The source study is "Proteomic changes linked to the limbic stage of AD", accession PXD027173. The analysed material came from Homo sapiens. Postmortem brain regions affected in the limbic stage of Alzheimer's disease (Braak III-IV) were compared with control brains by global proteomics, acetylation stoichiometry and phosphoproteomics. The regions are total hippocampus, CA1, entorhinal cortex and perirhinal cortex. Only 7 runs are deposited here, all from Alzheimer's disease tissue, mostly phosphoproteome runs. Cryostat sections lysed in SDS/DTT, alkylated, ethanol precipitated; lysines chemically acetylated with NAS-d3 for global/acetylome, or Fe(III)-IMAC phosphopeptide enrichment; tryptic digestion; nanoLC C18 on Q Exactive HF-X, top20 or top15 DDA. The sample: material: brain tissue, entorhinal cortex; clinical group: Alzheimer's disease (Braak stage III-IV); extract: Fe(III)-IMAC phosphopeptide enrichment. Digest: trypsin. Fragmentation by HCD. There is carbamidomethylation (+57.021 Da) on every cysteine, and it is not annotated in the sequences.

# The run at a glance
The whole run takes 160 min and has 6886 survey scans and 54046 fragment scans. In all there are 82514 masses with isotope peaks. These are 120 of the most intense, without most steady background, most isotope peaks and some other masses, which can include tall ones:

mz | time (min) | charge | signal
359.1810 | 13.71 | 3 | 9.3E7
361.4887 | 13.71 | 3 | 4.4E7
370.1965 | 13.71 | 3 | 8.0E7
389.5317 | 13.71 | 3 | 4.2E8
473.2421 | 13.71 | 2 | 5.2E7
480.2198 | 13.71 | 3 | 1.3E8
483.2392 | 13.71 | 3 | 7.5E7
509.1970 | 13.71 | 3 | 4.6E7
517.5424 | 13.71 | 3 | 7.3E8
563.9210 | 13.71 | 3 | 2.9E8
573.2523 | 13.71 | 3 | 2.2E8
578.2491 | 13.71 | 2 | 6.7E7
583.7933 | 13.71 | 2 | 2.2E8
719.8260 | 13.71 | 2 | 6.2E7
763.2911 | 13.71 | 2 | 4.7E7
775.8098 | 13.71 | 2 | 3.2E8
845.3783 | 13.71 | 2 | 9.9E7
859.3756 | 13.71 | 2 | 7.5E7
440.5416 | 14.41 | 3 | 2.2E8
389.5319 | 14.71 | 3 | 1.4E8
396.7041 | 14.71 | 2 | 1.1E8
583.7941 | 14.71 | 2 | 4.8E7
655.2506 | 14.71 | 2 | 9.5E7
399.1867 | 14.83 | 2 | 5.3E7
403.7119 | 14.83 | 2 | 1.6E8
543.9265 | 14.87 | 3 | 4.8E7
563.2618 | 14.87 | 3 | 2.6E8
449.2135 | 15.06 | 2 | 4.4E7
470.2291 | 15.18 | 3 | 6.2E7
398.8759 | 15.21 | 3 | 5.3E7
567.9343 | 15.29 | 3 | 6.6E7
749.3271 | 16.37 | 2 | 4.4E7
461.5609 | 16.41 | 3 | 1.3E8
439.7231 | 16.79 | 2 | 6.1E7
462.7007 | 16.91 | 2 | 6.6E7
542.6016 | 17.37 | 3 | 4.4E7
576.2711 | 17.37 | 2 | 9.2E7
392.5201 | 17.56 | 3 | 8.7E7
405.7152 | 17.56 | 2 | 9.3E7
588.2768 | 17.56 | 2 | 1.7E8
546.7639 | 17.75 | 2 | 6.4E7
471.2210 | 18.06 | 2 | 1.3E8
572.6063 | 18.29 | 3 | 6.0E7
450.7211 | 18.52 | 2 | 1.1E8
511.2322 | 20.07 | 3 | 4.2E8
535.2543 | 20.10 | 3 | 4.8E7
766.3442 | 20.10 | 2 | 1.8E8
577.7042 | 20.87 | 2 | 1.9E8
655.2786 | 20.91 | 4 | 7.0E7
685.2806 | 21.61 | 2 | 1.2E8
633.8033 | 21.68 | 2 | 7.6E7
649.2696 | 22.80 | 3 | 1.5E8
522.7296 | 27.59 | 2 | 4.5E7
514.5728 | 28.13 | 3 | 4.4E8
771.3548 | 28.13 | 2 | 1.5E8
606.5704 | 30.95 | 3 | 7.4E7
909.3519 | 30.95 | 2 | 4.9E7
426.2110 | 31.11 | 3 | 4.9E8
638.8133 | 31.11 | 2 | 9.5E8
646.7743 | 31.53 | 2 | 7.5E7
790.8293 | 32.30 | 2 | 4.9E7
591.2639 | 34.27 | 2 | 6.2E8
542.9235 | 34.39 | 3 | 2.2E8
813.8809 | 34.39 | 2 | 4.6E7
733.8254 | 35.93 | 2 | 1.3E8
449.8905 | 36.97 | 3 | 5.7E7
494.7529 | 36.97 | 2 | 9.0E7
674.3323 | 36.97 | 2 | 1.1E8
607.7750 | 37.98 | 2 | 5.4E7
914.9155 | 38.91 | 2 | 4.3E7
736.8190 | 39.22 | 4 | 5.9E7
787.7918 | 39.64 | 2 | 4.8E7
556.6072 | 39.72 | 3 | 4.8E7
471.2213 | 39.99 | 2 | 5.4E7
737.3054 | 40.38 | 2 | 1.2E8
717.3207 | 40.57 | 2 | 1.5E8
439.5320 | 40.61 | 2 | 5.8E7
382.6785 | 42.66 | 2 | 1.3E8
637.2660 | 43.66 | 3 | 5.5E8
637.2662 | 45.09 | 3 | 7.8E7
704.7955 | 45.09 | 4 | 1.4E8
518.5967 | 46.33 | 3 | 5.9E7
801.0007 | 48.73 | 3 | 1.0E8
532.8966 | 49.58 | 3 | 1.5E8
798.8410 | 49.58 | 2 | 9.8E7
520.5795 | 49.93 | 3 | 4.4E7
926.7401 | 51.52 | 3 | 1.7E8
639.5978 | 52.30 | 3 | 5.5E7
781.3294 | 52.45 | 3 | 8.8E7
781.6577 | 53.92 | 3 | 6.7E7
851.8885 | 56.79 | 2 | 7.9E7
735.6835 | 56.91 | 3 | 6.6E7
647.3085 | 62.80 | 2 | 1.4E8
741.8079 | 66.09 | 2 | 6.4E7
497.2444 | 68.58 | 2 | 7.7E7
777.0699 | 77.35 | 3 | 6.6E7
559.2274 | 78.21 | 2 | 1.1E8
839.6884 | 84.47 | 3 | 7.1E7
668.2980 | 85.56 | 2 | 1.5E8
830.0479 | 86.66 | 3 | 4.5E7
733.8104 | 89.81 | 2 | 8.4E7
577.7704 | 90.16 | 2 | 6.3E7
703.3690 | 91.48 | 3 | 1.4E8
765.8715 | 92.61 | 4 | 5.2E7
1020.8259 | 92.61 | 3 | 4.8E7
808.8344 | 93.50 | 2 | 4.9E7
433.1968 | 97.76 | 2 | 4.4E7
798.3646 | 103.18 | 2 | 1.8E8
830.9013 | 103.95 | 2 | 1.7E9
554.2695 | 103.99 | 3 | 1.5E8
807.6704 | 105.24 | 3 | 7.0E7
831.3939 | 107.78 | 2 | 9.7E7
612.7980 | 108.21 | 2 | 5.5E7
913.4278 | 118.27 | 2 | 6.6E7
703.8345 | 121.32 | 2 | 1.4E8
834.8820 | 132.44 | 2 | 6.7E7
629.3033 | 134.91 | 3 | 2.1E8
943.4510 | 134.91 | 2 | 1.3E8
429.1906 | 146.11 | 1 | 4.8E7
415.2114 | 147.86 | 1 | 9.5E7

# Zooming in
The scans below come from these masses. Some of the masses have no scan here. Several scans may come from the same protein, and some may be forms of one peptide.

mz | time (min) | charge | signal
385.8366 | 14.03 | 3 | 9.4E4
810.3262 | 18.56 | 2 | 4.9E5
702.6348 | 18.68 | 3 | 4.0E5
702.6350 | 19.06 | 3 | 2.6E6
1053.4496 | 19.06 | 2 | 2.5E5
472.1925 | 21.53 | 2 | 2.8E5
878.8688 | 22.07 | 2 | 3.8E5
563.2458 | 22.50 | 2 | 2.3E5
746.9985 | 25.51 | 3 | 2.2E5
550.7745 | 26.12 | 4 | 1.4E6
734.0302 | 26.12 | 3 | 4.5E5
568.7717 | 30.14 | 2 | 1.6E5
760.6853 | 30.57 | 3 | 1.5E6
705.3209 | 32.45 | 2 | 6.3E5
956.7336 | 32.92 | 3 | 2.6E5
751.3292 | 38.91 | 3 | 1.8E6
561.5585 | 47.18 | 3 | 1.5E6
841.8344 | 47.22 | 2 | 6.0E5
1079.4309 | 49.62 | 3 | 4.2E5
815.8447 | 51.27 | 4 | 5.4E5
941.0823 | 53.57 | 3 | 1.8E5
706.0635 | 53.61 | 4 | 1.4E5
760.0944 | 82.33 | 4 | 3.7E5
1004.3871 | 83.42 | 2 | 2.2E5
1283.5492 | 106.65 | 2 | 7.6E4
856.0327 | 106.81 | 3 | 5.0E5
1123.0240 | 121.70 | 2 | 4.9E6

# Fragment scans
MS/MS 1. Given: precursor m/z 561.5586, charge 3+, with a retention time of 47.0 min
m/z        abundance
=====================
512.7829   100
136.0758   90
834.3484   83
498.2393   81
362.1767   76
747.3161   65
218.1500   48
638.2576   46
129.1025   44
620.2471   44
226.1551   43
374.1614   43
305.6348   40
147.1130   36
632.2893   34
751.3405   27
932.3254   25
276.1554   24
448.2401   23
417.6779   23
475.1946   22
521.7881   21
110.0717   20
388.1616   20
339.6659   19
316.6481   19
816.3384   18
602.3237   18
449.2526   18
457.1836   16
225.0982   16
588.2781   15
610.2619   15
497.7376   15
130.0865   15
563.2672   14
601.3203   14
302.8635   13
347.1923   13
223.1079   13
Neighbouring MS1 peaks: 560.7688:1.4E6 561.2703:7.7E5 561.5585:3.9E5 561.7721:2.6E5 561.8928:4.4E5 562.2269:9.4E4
Annotation: y(1) +K 147.1130, y(2) +A 218.1500, y(3) +E 347.1923, y(4) +T 448.2401, y(5) +D 563.2672, y(8) +SDS[Phospho] 932.3254, b(3) +YSH 388.1616, b(4) +S 475.1946, b(5) +Y 638.2576, b(6) +L 751.3405, y(1)-18 129.1025, y(1)-17 130.0865, y(6)-98 632.2893, y(6)-98^2+ 316.6481, y(7)-98 747.3161, y(7)-98^2+ 374.1614, y(8)-98 834.3484, y(8)-98^2+ 417.6779, b(4)-18 457.1836, b(5)-18 620.2471, a(2) 223.1079, a(5) 610.2619, internal SH 225.0982, imm. H 110.0717, imm. Y 136.0758
Call: YSHSYLSDS[Phospho]DTEAK
Match confidence: confident
From: Unconventional myosin-XVIIIa (MYO18A, Q92614)

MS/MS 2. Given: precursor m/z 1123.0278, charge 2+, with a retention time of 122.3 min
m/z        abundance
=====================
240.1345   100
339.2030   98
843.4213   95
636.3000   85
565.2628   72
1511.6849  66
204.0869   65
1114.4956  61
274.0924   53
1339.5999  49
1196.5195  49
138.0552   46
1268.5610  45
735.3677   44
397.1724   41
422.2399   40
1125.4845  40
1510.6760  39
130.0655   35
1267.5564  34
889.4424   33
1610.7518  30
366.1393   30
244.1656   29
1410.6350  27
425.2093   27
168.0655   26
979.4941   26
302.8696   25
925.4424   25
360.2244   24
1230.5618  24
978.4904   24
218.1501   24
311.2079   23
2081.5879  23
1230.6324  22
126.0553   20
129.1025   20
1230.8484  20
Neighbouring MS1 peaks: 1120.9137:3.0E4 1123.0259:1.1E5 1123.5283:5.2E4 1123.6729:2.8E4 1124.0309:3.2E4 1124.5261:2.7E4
Annotation: y(2) +AK 218.1501, y(4) +AA 360.2244, y(9) 843.4213, y(11) +TT[Phospho] 1125.4845, y(12) +A 1196.5195, y(13) +A 1267.5564, y(16) +TAA 1510.6760, b(4) 397.1724, b(6) +PA 565.2628, b(7) +A 636.3000, b(8) +V 735.3677, b(11) +TAA 978.4904, y(1)-18 129.1025, b(10)-18 889.4424, internal PAA 240.1345, internal VPAA 339.2030, b(11) iso1 979.4941, y(13) iso1 1268.5610, y(16) iso1 1511.6849
Call: [Gln->pyro-Glu]-QADVPAAVTAAAATT[Phospho]PAAEDAAAK
Match confidence: leaning
Lower-ranked matches: [Gln->pyro-Glu]-QADVPAAVTAAAAT[Phospho]TPAAEDAAAK (doubtful)
Localization is not certain.
From: Neuromodulin (GAP43, P17677)

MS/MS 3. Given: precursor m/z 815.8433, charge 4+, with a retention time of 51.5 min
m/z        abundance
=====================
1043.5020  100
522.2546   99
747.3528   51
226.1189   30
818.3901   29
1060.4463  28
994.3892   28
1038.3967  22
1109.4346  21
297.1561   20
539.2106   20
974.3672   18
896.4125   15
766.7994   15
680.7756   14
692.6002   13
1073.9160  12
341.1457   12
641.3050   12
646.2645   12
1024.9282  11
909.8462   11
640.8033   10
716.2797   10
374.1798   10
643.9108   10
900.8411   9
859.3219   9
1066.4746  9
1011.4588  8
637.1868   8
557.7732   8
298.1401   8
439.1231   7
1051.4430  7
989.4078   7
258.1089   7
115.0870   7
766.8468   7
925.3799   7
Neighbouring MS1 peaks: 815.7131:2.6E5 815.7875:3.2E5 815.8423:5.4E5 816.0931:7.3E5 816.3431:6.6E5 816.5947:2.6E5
Annotation: y(7) 747.3528, y(7)^2+ 374.1798, y(8) +A 818.3901, y(10) +PQ 1043.5020, y(10)^2+ 522.2546, y(11)^2+ +A 557.7732, b(3) +AGE 258.1089, b(4) +T[Phospho] 439.1231, b(16)^2+ 859.3219, b(17)^2+ +T 909.8462, b(18)^2+ +E 974.3672, b(19)^2+ +Q 1038.3967, b(19)^3+ 692.6002, b(20)^2+ +A 1073.9160, b(20)^3+ 716.2797, b(21)^2+ +A 1109.4346, b(4)-98 341.1457, b(17)-18^2+ 900.8411, b(18)-98^2+ 925.3799, b(19)-98^2+ 989.4078, b(20)-98^2+ 1024.9282, b(21)-98^2+ 1060.4463, internal PQ 226.1189, internal APQ 297.1561
Call: AGET[Phospho]PS[Phospho]EEKKGEGDAATEQAAPQAPASSEEK
Match confidence: fairly confident
From: Neuromodulin (GAP43, P17677)

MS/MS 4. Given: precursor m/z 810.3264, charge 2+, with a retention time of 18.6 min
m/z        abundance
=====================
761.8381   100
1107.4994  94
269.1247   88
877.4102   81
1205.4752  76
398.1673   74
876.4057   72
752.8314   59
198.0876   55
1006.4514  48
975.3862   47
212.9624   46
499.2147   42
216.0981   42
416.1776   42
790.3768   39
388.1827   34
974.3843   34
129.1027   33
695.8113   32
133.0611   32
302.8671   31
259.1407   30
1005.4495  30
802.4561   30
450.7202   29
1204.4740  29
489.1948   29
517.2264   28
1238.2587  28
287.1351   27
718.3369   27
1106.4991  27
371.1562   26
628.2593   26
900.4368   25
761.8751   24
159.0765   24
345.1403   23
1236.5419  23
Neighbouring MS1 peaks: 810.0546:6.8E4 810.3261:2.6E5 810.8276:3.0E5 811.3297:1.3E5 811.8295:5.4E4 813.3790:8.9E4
Annotation: y(1) +N 133.0611, y(9) 974.3843, y(11) +TE 1204.4740, b(3) +AGS 216.0981, b(4) +A 287.1351, b(5) +E 416.1776, b(6) +T 517.2264, y(5)-98 489.1948, y(7)-98 718.3369, y(9)-98 876.4057, y(10)-98 1005.4495, y(11)-98 1106.4991, b(3)-18 198.0876, b(4)-18 269.1247, b(5)-18 398.1673, b(6)-18 499.2147, b(7)-18 628.2593, a(4) 259.1407, a(5) 388.1827, internal SA 159.0765, internal GSAE 345.1403, y(9)-98 iso1 877.4102
Call: AGSAETESATKAS[Phospho]TDN
Match confidence: leaning
Lower-ranked matches: AGSAETESATKAST[Phospho]DN (doubtful); AGSAETESAT[Phospho]KASTDN (doubtful)
Localization is not certain.
From: Neuromodulin (GAP43, P17677)

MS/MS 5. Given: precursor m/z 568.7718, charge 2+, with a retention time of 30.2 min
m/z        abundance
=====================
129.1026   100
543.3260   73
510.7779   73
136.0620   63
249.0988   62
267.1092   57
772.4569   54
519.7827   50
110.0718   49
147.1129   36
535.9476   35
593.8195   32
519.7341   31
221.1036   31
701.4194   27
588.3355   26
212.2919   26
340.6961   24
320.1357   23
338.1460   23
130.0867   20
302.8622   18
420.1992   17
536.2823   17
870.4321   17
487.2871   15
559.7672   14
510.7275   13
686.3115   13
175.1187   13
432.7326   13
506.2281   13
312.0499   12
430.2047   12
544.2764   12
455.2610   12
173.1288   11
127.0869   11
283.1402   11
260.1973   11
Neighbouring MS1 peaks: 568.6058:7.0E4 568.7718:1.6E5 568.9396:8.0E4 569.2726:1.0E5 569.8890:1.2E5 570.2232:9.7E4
Annotation: y(1) +K 147.1129, y(2) +I 260.1973, y(6) 686.3115, y(8) +AL 870.4321, b(2) +EH 267.1092, b(3) +A 338.1460, y(1)-18 129.1026, y(1)-17 130.0867, y(5)-98 487.2871, y(6)-98 588.3355, y(7)-98 701.4194, y(8)-98 772.4569, y(9)-98^2+ 455.2610, b(2)-18 249.0988, b(3)-18 320.1357, prec-98^2+ 519.7827, prec-18^2+ 559.7672, imm. H 110.0718
Call: EHALTS[Phospho]GTIK
Match confidence: tentative
Lower-ranked matches: EHALTSGT[Phospho]IK (doubtful); EHALT[Phospho]SGTIK (doubtful)
Localization is not certain.
From: Elongin-C (ELOC, Q15369)

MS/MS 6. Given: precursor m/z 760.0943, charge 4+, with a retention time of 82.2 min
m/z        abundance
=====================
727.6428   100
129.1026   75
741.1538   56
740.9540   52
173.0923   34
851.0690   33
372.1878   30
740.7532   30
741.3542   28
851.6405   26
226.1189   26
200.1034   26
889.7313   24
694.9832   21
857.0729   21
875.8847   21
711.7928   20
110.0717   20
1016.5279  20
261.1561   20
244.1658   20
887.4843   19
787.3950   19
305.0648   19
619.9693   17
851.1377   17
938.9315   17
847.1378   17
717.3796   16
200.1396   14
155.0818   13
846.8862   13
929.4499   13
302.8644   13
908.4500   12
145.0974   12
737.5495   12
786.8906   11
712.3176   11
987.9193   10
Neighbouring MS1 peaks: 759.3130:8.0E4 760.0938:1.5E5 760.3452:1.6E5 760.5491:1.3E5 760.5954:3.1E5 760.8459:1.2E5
Annotation: y(2) +PK 244.1658, y(6) 717.3796, y(8) +AV 887.4843, y(9) +E 1016.5279, y(14)^2+ 786.8906, b(2) +AT 173.0923, b(4) +AQ 372.1878, y(1)-18 129.1026, b(2)-18 155.0818, b(3)-18 226.1189, a(2) 145.0974, y(14)^2+ iso1 787.3950
Call: ATAQPPTETGES[Phospho]SQAEENIEAVDETKPK
Match confidence: doubtful
Lower-ranked matches: ATAQPPTETGESS[Phospho]QAEENIEAVDETKPK (doubtful); ATAQPPTET[Phospho]GESSQAEENIEAVDETKPK (doubtful); ATAQPPT[Phospho]ETGESSQAEENIEAVDETKPK (doubtful)
Localization is not certain.
From: Neuromodulin (GAP43, P17677)

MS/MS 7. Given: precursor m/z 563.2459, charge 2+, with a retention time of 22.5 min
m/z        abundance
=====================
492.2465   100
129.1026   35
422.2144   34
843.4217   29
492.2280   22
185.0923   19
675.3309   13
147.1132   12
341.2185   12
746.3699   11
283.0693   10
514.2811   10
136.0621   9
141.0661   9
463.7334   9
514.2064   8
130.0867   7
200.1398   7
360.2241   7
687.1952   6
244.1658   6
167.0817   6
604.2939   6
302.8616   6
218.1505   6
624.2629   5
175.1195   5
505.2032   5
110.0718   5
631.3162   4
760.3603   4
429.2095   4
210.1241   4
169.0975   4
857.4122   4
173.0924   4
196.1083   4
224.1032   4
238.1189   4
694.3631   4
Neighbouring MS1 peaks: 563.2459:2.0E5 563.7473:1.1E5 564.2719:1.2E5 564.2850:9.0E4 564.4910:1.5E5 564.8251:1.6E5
Annotation: y(1) +K 147.1132, y(2) +A 218.1505, y(4) +AA 360.2241, y(6) +ED 604.2939, y(7) +A 675.3309, y(8) +A 746.3699, y(9) +P 843.4217, y(9)^2+ 422.2144, b(2) +TT[Phospho] 283.0693, y(1)-18 129.1026, y(1)-17 130.0867, y(2)-18 200.1398, y(10)-98^2+ 463.7334, b(2)-98 185.0923
Call: TT[Phospho]PAAEDAAAK
Match confidence: fairly confident
From: Neuromodulin (GAP43, P17677)

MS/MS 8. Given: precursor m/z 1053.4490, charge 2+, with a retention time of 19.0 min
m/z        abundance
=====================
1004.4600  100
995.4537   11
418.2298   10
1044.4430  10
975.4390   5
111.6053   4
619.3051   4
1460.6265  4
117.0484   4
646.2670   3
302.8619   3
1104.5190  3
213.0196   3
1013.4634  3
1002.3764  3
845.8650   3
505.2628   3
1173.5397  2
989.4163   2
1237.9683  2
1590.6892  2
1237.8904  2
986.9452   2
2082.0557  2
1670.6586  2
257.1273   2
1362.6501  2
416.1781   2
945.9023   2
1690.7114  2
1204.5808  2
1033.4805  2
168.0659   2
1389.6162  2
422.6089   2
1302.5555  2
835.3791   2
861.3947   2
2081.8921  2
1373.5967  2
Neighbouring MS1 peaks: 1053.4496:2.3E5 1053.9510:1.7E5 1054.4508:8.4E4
Annotation: y(4) 418.2298, y(5) +S 505.2628, y(6) +N 619.3051, y(8) +TD 835.3791, y(9) +S[Phospho] 1002.3764, y(12) +TKA 1302.5555, y(13) +A 1373.5967, y(14) +S 1460.6265, y(16) +TE 1690.7114, y(16)^2+ 845.8650, y(18)^2+ +AE 945.9023, y(19)^2+ +S 989.4163, b(5) 416.1781, b(7) +TE 646.2670, b(11) 1033.4805, b(12) +A 1104.5190, y(10)-98 975.4390, y(12)-98 1204.5808, y(14)-98 1362.6501, y(17)-98^2+ 861.3947, b(13)-98 1173.5397, b(15)-98 1389.6162, b(17)-98 1590.6892, b(17)-18 1670.6586, prec-98^2+ 1004.4600, prec-18^2+ 1044.4430
Call: AGSAETESATKAS[Phospho]TDNSPSSK
Match confidence: confident
From: Neuromodulin (GAP43, P17677)

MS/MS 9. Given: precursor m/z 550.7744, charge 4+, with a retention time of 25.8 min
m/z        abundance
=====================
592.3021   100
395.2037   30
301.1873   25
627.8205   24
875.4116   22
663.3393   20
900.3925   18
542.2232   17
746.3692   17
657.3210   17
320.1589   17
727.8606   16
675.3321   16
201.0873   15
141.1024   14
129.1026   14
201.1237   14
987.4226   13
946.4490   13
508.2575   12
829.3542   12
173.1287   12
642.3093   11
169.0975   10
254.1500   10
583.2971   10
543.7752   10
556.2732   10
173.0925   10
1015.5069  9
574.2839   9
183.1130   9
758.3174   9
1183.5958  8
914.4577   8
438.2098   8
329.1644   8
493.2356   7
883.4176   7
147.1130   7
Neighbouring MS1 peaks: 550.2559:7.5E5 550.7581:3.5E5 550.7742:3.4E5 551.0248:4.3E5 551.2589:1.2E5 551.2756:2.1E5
Annotation: y(1) +K 147.1130, y(3) +PG 301.1873, y(6) +PDE 642.3093, y(9) +GSK 914.4577, y(10) +T 1015.5069, y(10)^2+ 508.2575, y(11)^2+ +A 543.7752, y(12) +P 1183.5958, y(12)^2+ 592.3021, y(12)^3+ 395.2037, y(13)^2+ +A 627.8205, y(14)^2+ +A 663.3393, y(15)^2+ +E 727.8606, b(6) 574.2839, b(7) +T 675.3321, b(8) +A 746.3692, b(9) +E 875.4116, b(9)^2+ 438.2098, b(10) +A 946.4490, y(1)-18 129.1026, y(12)-18^2+ 583.2971, b(2)-17 169.0975, b(6)-18 556.2732, b(7)-18 657.3210, b(7)-18^2+ 329.1644, internal TA 173.0925, internal AE 201.0873
Call: KGEGTTTAEAAPATGSKPDEPGK
Match confidence: confident
From: Neuromodulin (GAP43, P17677)

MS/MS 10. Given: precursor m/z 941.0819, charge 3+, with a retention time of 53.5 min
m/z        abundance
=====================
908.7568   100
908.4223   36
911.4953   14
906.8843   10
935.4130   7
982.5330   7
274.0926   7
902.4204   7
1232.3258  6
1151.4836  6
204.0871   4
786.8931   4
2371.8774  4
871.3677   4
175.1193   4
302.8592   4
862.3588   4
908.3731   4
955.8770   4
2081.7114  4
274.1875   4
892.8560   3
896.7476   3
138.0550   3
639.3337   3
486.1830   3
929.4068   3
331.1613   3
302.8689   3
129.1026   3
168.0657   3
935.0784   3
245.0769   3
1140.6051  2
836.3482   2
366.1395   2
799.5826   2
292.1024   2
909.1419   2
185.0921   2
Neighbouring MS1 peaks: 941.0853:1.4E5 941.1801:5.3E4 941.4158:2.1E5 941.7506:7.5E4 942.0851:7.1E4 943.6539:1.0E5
Annotation: y(1) +R 175.1193, y(2) +V 274.1875, y(8) 911.4953, y(9) +A 982.5330, y(11) +SA 1140.6051, y(12)^2+ +H 639.3337, b(8) 862.3588, b(11) +TST 1151.4836, b(18)^2+ 955.8770, y(15)-98^2+ 786.8931, b(17)-98^2+ 871.3677, b(18)-98^2+ 906.8843, prec-98^3+ 908.4223, prec-18^3+ 935.0784, prec-17^3+ 935.4130, prec-98^3+ iso1 908.7568
Call: SRDESASETSTPS[Phospho]EHSAAPSPQVEVR
Match confidence: fairly confident
From: Unconventional myosin-XVIIIa (MYO18A, Q92614)

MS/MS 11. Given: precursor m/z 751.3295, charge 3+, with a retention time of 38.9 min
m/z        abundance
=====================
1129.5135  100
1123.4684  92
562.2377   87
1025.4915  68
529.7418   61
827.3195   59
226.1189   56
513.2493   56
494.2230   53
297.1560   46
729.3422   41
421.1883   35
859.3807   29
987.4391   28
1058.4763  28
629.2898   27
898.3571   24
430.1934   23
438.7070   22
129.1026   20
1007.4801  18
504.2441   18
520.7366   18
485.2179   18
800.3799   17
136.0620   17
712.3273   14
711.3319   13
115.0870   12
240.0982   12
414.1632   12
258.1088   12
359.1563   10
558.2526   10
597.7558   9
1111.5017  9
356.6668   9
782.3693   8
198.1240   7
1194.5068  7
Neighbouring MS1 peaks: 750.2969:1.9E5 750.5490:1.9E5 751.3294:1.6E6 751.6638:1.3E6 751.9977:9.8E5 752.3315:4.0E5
Annotation: y(7) 827.3195, y(7)^2+ 414.1632, y(8) +A 898.3571, y(10) +PQ 1123.4684, y(10)^2+ 562.2377, y(11) +A 1194.5068, y(11)^2+ 597.7558, b(6) 558.2526, b(7) +A 629.2898, b(9) +TE 859.3807, b(9)^2+ 430.1934, b(10) +Q 987.4391, b(10)^2+ 494.2230, b(11) +A 1058.4763, b(11)^2+ 529.7418, b(12) +A 1129.5135, y(1)-18 129.1026, y(7)-98 729.3422, y(8)-98 800.3799, y(10)-98 1025.4915, y(10)-98^2+ 513.2493, b(3)-18 297.1560, b(8)-18 712.3273, b(8)-18^2+ 356.6668, b(9)-18^2+ 421.1883, b(10)-18^2+ 485.2179, b(11)-18^2+ 520.7366, b(12)-18 1111.5017, internal PQ-28 198.1240, internal PQ 226.1189, internal EQ-18 240.0982, internal EQ 258.1088, internal TEQ 359.1563
Call: KGEGDAATEQAAPQAPASS[Phospho]EEK
Match confidence: tentative
Lower-ranked matches: KGEGDAATEQAAPQAPAS[Phospho]SEEK (tentative)
Localization is not certain.
From: Neuromodulin (GAP43, P17677)

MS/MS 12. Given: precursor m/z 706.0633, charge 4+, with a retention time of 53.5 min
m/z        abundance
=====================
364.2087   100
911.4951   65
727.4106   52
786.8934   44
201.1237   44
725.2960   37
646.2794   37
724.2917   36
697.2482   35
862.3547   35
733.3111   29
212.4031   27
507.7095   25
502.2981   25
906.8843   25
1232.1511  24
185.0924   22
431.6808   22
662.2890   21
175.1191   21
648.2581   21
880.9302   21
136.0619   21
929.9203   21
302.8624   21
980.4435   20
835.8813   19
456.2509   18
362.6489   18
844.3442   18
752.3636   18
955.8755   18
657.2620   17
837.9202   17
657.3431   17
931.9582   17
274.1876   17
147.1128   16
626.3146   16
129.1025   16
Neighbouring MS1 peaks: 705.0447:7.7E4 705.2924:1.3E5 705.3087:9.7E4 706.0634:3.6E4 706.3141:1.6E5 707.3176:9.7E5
Same neutral mass as scan 10, at another charge and at about the same time. A modification may sit on another residue here, which would move the fragments between the two sites. Shared peaks include that scan's b(8), b(18)^2+, y(1), y(2) and y(8).
Annotation: y(1) +R 175.1191, y(2) +V 274.1876, y(4) +VE 502.2981, y(6) +PQ 727.4106, y(6)^2+ 364.2087, y(8) +PS 911.4951, y(8)^2+ 456.2509, y(15)^2+ 835.8813, y(17)^2+ +ST 929.9203, y(18)^2+ +T 980.4435, b(6) 646.2794, b(7) +S 733.3111, b(8) +E 862.3547, b(8)^2+ 431.6808, b(18)^2+ 955.8755, y(15)-98^2+ 786.8934, y(17)-98^2+ 880.9302, b(8)-18 844.3442, b(14)-17^2+ 724.2917, b(18)-98^2+ 906.8843, internal PS 185.0924
Call: SRDESASETSTPSEHS[Phospho]AAPSPQVEVR
Match confidence: leaning
Lower-ranked matches: SRDESASETSTPS[Phospho]EHSAAPSPQVEVR (doubtful)
Localization is not certain.
From: Unconventional myosin-XVIIIa (MYO18A, Q92614)

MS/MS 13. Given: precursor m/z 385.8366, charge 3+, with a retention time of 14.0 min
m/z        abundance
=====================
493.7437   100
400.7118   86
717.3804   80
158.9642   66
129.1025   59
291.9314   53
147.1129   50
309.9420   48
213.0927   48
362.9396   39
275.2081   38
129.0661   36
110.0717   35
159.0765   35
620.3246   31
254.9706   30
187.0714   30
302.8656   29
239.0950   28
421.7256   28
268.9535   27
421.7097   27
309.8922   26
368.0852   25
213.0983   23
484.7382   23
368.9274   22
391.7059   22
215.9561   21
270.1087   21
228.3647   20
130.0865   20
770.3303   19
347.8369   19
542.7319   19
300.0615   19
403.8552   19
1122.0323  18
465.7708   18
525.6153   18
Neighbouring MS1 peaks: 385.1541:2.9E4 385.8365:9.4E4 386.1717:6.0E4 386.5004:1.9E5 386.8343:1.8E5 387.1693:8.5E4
Annotation: y(1) +K 147.1129, y(2) +K 275.2081, y(5) +SEE 620.3246, y(6) +P 717.3804, y(9)^2+ +GET[Phospho] 542.7319, b(2) +AG 129.0661, y(1)-18 129.1025, y(1)-17 130.0865, y(7)-98^2+ 400.7118, y(9)-98^2+ 493.7437, internal GET[Phospho] 368.0852
Call: AGET[Phospho]PSEEKK
Match confidence: confident
From: Neuromodulin (GAP43, P17677)

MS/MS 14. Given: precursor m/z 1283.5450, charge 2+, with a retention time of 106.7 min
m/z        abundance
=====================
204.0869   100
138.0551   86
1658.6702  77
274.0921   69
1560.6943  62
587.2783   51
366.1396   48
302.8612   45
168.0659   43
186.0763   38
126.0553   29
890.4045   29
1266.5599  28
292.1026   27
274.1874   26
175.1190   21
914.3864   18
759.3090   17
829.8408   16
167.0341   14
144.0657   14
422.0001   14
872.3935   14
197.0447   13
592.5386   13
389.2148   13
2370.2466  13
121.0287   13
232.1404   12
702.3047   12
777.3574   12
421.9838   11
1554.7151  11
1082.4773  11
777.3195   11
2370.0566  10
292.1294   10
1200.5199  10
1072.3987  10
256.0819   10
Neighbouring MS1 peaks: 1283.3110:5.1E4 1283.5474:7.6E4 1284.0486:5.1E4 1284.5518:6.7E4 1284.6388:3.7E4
Annotation: y(1) +R 175.1190, y(2) +G 232.1404, y(5) +PEE 587.2783, y(6) +D 702.3047, y(8) +PD 914.3864, y(10) +PA 1082.4773, y(12) +PS 1266.5599, y(15) +PQS[Phospho] 1658.6702, y(15)^2+ 829.8408, y(15)-98 1560.6943, b(6)-18 777.3195, b(7)-18 890.4045, b(14)-98 1554.7151
Call: EWYQSTIPQS[Phospho]PSPAPDDPEEGR
Match confidence: fairly confident
From: 3',5'-cyclic-AMP phosphodiesterase 4D (PDE4D, Q08499)

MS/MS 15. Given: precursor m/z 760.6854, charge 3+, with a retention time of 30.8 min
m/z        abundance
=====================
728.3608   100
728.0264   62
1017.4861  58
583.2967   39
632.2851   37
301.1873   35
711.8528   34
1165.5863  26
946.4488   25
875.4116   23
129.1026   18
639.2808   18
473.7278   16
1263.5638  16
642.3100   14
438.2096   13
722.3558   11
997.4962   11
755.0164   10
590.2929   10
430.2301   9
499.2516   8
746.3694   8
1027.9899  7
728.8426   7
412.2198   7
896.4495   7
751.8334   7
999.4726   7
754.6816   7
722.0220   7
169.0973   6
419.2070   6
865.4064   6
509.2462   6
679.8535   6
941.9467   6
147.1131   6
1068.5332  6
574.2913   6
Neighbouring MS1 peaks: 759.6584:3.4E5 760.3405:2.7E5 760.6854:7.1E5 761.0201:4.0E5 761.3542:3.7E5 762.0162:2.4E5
Compared with scan 9, this peptide measures about 79.97 Da heavier. Shared peaks include scan 9's b(8), b(9), b(9)^2+, b(10), y(1), y(3) and y(6). Shifted by that mass, divided by the ion's charge: scan 9's y(12) to 1263.5638, y(12)^2+ to 632.2851.
Annotation: y(1) +K 147.1131, y(3) +PG 301.1873, y(4) +E 430.2301, y(6) +PD 642.3100, y(12) 1263.5638, y(12)^2+ 632.2851, b(8) 746.3694, b(9) +E 875.4116, b(9)^2+ 438.2096, b(10) +A 946.4488, b(10)^2+ 473.7278, b(11) +A 1017.4861, b(11)^2+ 509.2462, y(1)-18 129.1026, y(4)-18 412.2198, y(9)-98 896.4495, y(10)-98 997.4962, y(10)-98^2+ 499.2516, y(11)-98 1068.5332, y(12)-98 1165.5863, y(12)-98^2+ 583.2967, b(2)-17 169.0973, b(8)-18 728.3608, b(11)-18 999.4726, prec-98^3+ 728.0264, prec-18^3+ 754.6816, prec-17^3+ 755.0164
Call: KGEGTTTAEAAPATGS[Phospho]KPDEPGK
Match confidence: fairly confident
Lower-ranked matches: KGEGTTTAEAAPAT[Phospho]GSKPDEPGK (doubtful)
Localization is not certain.
From: Neuromodulin (GAP43, P17677)

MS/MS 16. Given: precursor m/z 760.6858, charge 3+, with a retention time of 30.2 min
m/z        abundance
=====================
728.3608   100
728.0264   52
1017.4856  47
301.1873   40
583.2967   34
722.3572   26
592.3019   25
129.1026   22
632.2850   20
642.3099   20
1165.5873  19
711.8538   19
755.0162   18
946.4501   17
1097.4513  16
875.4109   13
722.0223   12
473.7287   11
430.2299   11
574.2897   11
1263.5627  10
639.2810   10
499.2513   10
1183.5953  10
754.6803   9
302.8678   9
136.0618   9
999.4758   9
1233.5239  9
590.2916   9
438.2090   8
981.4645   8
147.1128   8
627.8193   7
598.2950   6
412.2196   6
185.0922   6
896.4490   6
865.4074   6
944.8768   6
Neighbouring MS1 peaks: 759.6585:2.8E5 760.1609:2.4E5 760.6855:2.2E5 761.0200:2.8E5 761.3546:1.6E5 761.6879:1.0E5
Same precursor as scan 15. Recurring here: scan 15's b(10)^2+, b(11), y(1), y(3), y(4), y(6), y(12) and y(12)^2+.
Annotation: y(1) +K 147.1128, y(3) +PG 301.1873, y(4) +E 430.2299, y(6) +PD 642.3099, y(12) 1263.5627, y(12)^2+ 632.2850, b(6) 574.2897, b(9) +TAE 875.4109, b(9)^2+ 438.2090, b(10) +A 946.4501, b(10)^2+ 473.7287, b(11) +A 1017.4856, y(1)-18 129.1026, y(4)-18 412.2196, y(9)-98 896.4490, y(10)-98^2+ 499.2513, y(12)-98 1165.5873, y(12)-98^2+ 583.2967, b(8)-18 728.3608, b(11)-18 999.4758, prec-98^3+ 728.0264, prec-18^3+ 754.6803, prec-17^3+ 755.0162
Call: KGEGTTTAEAAPATGS[Phospho]KPDEPGK
Match confidence: leaning
Lower-ranked matches: KGEGTTTAEAAPAT[Phospho]GSKPDEPGK (doubtful)
Localization is not certain.
From: Neuromodulin (GAP43, P17677)

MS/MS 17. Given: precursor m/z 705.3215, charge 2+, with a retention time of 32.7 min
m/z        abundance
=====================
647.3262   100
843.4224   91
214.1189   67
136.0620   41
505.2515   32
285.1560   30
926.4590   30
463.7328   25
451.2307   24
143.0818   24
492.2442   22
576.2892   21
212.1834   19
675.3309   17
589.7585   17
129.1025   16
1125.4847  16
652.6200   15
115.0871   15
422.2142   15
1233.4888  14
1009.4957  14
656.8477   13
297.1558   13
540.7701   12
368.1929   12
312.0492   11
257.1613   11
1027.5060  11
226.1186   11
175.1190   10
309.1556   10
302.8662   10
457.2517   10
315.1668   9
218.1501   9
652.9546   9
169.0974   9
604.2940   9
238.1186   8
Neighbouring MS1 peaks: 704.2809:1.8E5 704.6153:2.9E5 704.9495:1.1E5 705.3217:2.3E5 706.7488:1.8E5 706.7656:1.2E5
Relative to scan 7, the neutral mass is about 284.15 Da heavier. The peaks in common include scan 7's y(2), y(6), y(7), y(9) and y(9)^2+.
Annotation: y(2) +AK 218.1501, y(6) 604.2940, y(7) +A 675.3309, y(9) +PA 843.4224, y(9)^2+ 422.2142, y(11) +TT[Phospho] 1125.4847, b(2) +AA 143.0818, b(3) +A 214.1189, b(4) +A 285.1560, y(1)-18 129.1025, y(10)-98 926.4590, y(10)-98^2+ 463.7328, y(11)-98 1027.5060, y(12)-18^2+ 589.7585, b(5)-18 368.1929, a(2) 115.0871, a(4) 257.1613, internal PA 169.0974, internal AAAT 315.1668
Call: AAAATT[Phospho]PAAEDAAAK
Match confidence: confident
From: Neuromodulin (GAP43, P17677)

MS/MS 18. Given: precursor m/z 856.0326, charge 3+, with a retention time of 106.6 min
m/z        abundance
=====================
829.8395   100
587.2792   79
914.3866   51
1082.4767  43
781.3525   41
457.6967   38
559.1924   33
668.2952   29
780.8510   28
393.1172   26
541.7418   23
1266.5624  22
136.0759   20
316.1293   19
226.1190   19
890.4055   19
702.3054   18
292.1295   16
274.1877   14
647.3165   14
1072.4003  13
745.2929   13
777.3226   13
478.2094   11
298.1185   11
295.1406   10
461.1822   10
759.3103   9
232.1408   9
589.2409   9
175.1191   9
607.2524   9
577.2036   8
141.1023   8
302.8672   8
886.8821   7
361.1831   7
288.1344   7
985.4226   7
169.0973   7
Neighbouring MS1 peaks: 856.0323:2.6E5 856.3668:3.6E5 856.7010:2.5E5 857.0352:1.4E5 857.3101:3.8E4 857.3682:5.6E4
Same neutral mass as scan 14, at another charge and at about the same time. Recurring here: that scan's y(1), y(2), y(5), y(6), y(8), y(10), y(12) and y(15)^2+.
Annotation: y(1) +R 175.1191, y(2) +G 232.1408, y(3) +E 361.1831, y(5) +PE 587.2792, y(6) +D 702.3054, y(8) +PD 914.3866, y(8)^2+ 457.6967, y(9) +A 985.4226, y(10) +P 1082.4767, y(10)^2+ 541.7418, y(12) +PS 1266.5624, y(15)^2+ +PQS[Phospho] 829.8395, b(2) +EW 316.1293, b(4) +YQ 607.2524, y(13)-98^2+ 668.2952, y(15)-98^2+ 780.8510, b(2)-18 298.1185, b(3)-18 461.1822, b(4)-18 589.2409, b(6)-18 777.3226, b(7)-18 890.4055, a(2) 288.1344, internal PA-28 141.1023, internal PA 169.0973, internal PQ 226.1190, internal YQ 292.1295, internal PQS[Phospho] 393.1172, internal WYQ 478.2094, internal PQS[Phospho]PS 577.2036, imm. Y 136.0759, y(15)-98^2+ iso1 781.3525
Call: EWYQSTIPQS[Phospho]PSPAPDDPEEGR
Match confidence: fairly confident
From: 3',5'-cyclic-AMP phosphodiesterase 4D (PDE4D, Q08499)

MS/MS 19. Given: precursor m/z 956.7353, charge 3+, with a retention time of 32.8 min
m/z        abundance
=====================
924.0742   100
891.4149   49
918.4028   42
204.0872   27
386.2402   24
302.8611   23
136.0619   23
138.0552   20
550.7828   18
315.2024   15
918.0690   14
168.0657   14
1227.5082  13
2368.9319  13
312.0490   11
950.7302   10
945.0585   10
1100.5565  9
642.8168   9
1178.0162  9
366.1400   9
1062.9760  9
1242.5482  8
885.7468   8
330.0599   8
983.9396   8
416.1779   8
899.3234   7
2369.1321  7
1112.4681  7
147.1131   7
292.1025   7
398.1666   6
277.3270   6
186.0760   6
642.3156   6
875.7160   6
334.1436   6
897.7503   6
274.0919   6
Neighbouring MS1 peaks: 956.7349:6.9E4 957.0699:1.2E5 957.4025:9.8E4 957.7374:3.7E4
Annotation: y(1) +K 147.1131, y(3) +PA 315.2024, y(4) +A 386.2402, y(11) 1100.5565, y(11)^2+ 550.7828, b(5) 416.1779, y(13)-98^2+ 642.3156, y(19)-98^2+ 983.9396, y(21)-98^2+ 1062.9760, y(23)-98^2+ 1178.0162, y(24)-98^2+ 1242.5482, b(5)-18 398.1666, prec-98^3+ 924.0742, prec-18^3+ 950.7302, y(13)-98^2+ iso1 642.8168
Call: AGSAETESATKAS[Phospho]TDNS[Phospho]PSSKAEDAPAK
Match confidence: tentative
Lower-ranked matches: AGSAETESAT[Phospho]KASTDNS[Phospho]PSSKAEDAPAK (doubtful); AGSAETESATKAST[Phospho]DNS[Phospho]PSSKAEDAPAK (doubtful); AGSAETES[Phospho]ATKASTDNS[Phospho]PSSKAEDAPAK (doubtful)
Localization is not certain.
From: Neuromodulin (GAP43, P17677)

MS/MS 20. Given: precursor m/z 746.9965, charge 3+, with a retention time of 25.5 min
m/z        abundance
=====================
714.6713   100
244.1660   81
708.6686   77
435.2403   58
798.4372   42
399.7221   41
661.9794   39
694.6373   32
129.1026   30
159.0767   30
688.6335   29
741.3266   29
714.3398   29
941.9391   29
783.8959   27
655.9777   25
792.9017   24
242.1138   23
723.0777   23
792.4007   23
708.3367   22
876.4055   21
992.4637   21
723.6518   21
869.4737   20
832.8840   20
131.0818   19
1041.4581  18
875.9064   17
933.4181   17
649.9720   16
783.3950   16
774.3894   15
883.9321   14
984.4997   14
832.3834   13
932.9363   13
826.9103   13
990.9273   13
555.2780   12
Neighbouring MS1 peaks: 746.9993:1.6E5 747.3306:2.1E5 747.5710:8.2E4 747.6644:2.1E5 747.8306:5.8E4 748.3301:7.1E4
Annotation: y(2) +PK 244.1660, y(7) 798.4372, y(7)^2+ 399.7221, y(8) +A 869.4737, y(8)^2+ 435.2403, y(9) +D 984.4997, y(15)^2+ 832.3834, y(16)^2+ +S 875.9064, b(2) +AS 159.0767, y(1)-18 129.1026, y(15)-98^2+ 783.3950, y(16)-98^2+ 826.9103, y(17)-98^2+ 883.9321, b(3)-18 242.1138, a(2) 131.0818, prec-98^3+ 714.3398, prec-17^3+ 741.3266, internal PAKEE 555.2780, y(15)-98^2+ iso1 783.8959, y(15)^2+ iso1 832.8840, y(16)^2+ iso1 876.4055
Call: ASTDNSPSS[Phospho]KAEDAPAKEEPK
Match confidence: tentative
Lower-ranked matches: ASTDNSPS[Phospho]SKAEDAPAKEEPK (doubtful); ASTDNS[Phospho]PSSKAEDAPAKEEPK (doubtful)
Localization is not certain.
From: Neuromodulin (GAP43, P17677)

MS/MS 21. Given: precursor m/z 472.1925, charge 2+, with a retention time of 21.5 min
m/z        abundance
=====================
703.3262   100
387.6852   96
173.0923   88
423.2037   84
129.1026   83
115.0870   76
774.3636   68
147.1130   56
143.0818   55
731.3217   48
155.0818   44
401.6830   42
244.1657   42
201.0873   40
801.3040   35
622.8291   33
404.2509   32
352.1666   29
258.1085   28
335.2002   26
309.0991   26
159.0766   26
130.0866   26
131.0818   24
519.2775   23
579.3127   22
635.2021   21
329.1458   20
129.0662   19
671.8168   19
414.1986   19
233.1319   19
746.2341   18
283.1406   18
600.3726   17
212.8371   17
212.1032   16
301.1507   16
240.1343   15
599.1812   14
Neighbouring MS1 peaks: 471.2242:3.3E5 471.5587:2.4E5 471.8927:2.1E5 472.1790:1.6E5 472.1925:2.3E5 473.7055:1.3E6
Annotation: y(1) +K 147.1130, y(4) +GSL 404.2509, y(5) +D 519.2775, y(7) +S[Phospho]D 801.3040, b(2) +AA 143.0818, y(1)-18 129.1026, y(1)-17 130.0866, y(7)-98 703.3262, y(7)-98^2+ 352.1666, y(8)-98 774.3636, y(8)-98^2+ 387.6852, b(3)-98 212.1032, a(2) 115.0870, prec-98^2+ 423.2037
Call: AAS[Phospho]DDGSLK
Match confidence: confident
From: Unconventional myosin-XVIIIa (MYO18A, Q92614)

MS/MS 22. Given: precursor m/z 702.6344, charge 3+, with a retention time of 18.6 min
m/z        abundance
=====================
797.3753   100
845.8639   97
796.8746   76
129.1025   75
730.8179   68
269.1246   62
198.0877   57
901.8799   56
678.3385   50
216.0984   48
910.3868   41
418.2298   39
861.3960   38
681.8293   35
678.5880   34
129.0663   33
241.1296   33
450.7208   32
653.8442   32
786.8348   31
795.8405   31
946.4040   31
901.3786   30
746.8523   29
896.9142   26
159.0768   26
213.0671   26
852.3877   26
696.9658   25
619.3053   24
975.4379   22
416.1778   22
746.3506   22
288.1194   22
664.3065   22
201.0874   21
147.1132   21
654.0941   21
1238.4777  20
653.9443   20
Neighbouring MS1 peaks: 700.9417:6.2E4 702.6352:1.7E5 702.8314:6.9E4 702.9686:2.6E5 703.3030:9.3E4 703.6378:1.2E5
Same neutral mass as scan 8, in a different charge state and at about the same time. Recurring here: scan 8's b(5), y(4), y(6) and y(16)^2+.
Annotation: y(1) +K 147.1132, y(4) +PSS 418.2298, y(6) +NS 619.3053, y(14)^2+ 730.8179, y(16)^2+ +TE 845.8639, y(17)^2+ +E 910.3868, b(2) +AG 129.0663, b(3) +S 216.0984, b(5) +AE 416.1778, y(1)-18 129.1025, y(10)-98 975.4379, y(14)-98^2+ 681.8293, y(15)-98^2+ 746.3506, y(16)-98^2+ 796.8746, y(17)-98^2+ 861.3960, y(17)-18^2+ 901.3786, y(17)-17^2+ 901.8799, y(18)-98^2+ 896.9142, b(3)-18 198.0877, b(4)-18 269.1246, prec-17^3+ 696.9658, internal SA 159.0768, internal AE 201.0874, internal SAE 288.1194, y(15)-98^2+ iso1 746.8523, y(16)-98^2+ iso1 797.3753
Call: AGSAETESATKAS[Phospho]TDNSPSSK
Match confidence: tentative
Lower-ranked matches: AGSAETESATKAST[Phospho]DNSPSSK (doubtful)
Localization is not certain.
From: Neuromodulin (GAP43, P17677)

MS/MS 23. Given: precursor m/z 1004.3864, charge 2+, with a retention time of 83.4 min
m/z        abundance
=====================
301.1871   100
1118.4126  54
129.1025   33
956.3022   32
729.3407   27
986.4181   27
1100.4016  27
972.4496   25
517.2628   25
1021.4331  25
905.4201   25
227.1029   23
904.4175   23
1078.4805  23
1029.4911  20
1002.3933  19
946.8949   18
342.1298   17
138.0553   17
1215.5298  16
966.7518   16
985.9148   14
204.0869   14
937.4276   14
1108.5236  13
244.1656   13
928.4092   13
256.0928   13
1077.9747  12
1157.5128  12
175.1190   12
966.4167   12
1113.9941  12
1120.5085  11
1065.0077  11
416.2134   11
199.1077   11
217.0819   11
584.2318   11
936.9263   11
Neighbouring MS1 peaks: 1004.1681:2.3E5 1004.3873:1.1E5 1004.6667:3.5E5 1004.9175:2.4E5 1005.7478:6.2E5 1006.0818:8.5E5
Annotation: y(1) +R 175.1190, y(8) 1002.3933, b(2) +TD 217.0819, y(8)-98 904.4175, y(8)-98 iso1 905.4201
Call: TDDGCLENTPDTAEFS[Phospho]R
Match confidence: tentative
Lower-ranked matches: TDDGCLENTPDT[Phospho]AEFSR (doubtful)
Localization is not certain.
From: Isoform 2 of Neuroendocrine protein 7B2 (SCG5, P05408-2), if the peptide is right

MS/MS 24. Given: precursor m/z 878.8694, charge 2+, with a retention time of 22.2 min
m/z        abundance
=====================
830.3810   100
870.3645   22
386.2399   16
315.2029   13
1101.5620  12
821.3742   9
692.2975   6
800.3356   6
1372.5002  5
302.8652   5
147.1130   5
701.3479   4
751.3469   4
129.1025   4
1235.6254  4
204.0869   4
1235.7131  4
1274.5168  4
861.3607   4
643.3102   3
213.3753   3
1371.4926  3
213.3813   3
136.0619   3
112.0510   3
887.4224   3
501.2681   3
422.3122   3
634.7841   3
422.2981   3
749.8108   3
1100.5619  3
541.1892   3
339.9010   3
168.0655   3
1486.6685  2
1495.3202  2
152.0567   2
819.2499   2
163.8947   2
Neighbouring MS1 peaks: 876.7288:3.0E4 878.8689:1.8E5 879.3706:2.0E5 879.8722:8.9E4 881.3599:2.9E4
Annotation: y(1) +K 147.1130, y(3) +PA 315.2029, y(4) +A 386.2399, y(5) +D 501.2681, y(7) +AE 701.3479, y(11) 1100.5619, b(13) 1371.4926, y(1)-18 129.1025, b(13) iso1 1372.5002
Call: AS[Phospho]TDN[Deamidated]SPSSKAEDAPAK
Match confidence: leaning
Lower-ranked matches: ASTDNS[Phospho]PSSKAEDAPAK via the M+1 peak (doubtful)
From: Neuromodulin (GAP43, P17677), if the peptide is right

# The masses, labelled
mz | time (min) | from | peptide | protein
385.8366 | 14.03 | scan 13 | AGET[Phospho]PSEEKK | GAP43
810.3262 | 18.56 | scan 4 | AGSAETESATKAS[Phospho]TDN (site uncertain) | GAP43
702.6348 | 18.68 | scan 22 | AGSAETESATKAS[Phospho]TDNSPSSK (site uncertain) | GAP43
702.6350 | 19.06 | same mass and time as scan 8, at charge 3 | AGSAETESATKAS[Phospho]TDNSPSSK | GAP43
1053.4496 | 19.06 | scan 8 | AGSAETESATKAS[Phospho]TDNSPSSK | GAP43
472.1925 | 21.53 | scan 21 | AAS[Phospho]DDGSLK | MYO18A
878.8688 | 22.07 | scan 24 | AS[Phospho]TDN[Deamidated]SPSSKAEDAPAK (uncertain) | GAP43, if the peptide is right
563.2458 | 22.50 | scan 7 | TT[Phospho]PAAEDAAAK | GAP43
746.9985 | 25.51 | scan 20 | ASTDNSPSS[Phospho]KAEDAPAKEEPK (site uncertain) | GAP43
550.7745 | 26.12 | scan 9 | KGEGTTTAEAAPATGSKPDEPGK | GAP43
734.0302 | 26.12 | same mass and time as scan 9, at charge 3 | KGEGTTTAEAAPATGSKPDEPGK | GAP43
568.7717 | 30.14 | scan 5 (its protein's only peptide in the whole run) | EHALTS[Phospho]GTIK (site uncertain) | ELOC (rests on one peptide)
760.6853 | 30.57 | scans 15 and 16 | KGEGTTTAEAAPATGS[Phospho]KPDEPGK (site uncertain) | GAP43
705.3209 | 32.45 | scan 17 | AAAATT[Phospho]PAAEDAAAK | GAP43
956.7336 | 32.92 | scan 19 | AGSAETESATKAS[Phospho]TDNS[Phospho]PSSKAEDAPAK (site uncertain) | GAP43
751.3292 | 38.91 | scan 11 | KGEGDAATEQAAPQAPASS[Phospho]EEK (site uncertain) | GAP43
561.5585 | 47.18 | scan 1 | YSHSYLSDS[Phospho]DTEAK | MYO18A
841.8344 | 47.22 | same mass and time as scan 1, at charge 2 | YSHSYLSDS[Phospho]DTEAK | MYO18A
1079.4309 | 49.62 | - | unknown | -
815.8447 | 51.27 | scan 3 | AGET[Phospho]PS[Phospho]EEKKGEGDAATEQAAPQAPASSEEK | GAP43
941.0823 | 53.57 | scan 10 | SRDESASETSTPS[Phospho]EHSAAPSPQVEVR | MYO18A
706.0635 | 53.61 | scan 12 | SRDESASETSTPSEHS[Phospho]AAPSPQVEVR (site uncertain) | MYO18A
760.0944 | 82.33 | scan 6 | ATAQPPTETGES[Phospho]SQAEENIEAVDETKPK (site uncertain) | GAP43
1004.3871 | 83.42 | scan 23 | TDDGCLENTPDTAEFS[Phospho]R (only a guess) | SCG5, if the peptide is right
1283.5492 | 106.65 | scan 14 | EWYQSTIPQS[Phospho]PSPAPDDPEEGR | PDE4D
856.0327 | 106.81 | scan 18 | EWYQSTIPQS[Phospho]PSPAPDDPEEGR | PDE4D
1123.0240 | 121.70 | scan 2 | [Gln->pyro-Glu]-QADVPAAVTAAAATT[Phospho]PAAEDAAAK (site uncertain) | GAP43

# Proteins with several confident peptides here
- Scans 1, 10, 12 and 21: 3 peptides of Unconventional myosin-XVIIIa (MYO18A, Q92614). These scans cover residues 145-170, 1996-2004 and 2035-2048 of its 2054 residues.
- Scans 2, 3, 4, 6, 7, 8, 9, 11, 13, 15, 16, 17, 19, 20 and 22: 12 peptides of Neuromodulin (GAP43, P17677). These scans cover residues 81-218 of its 238 residues. Scan 24 may belong here too.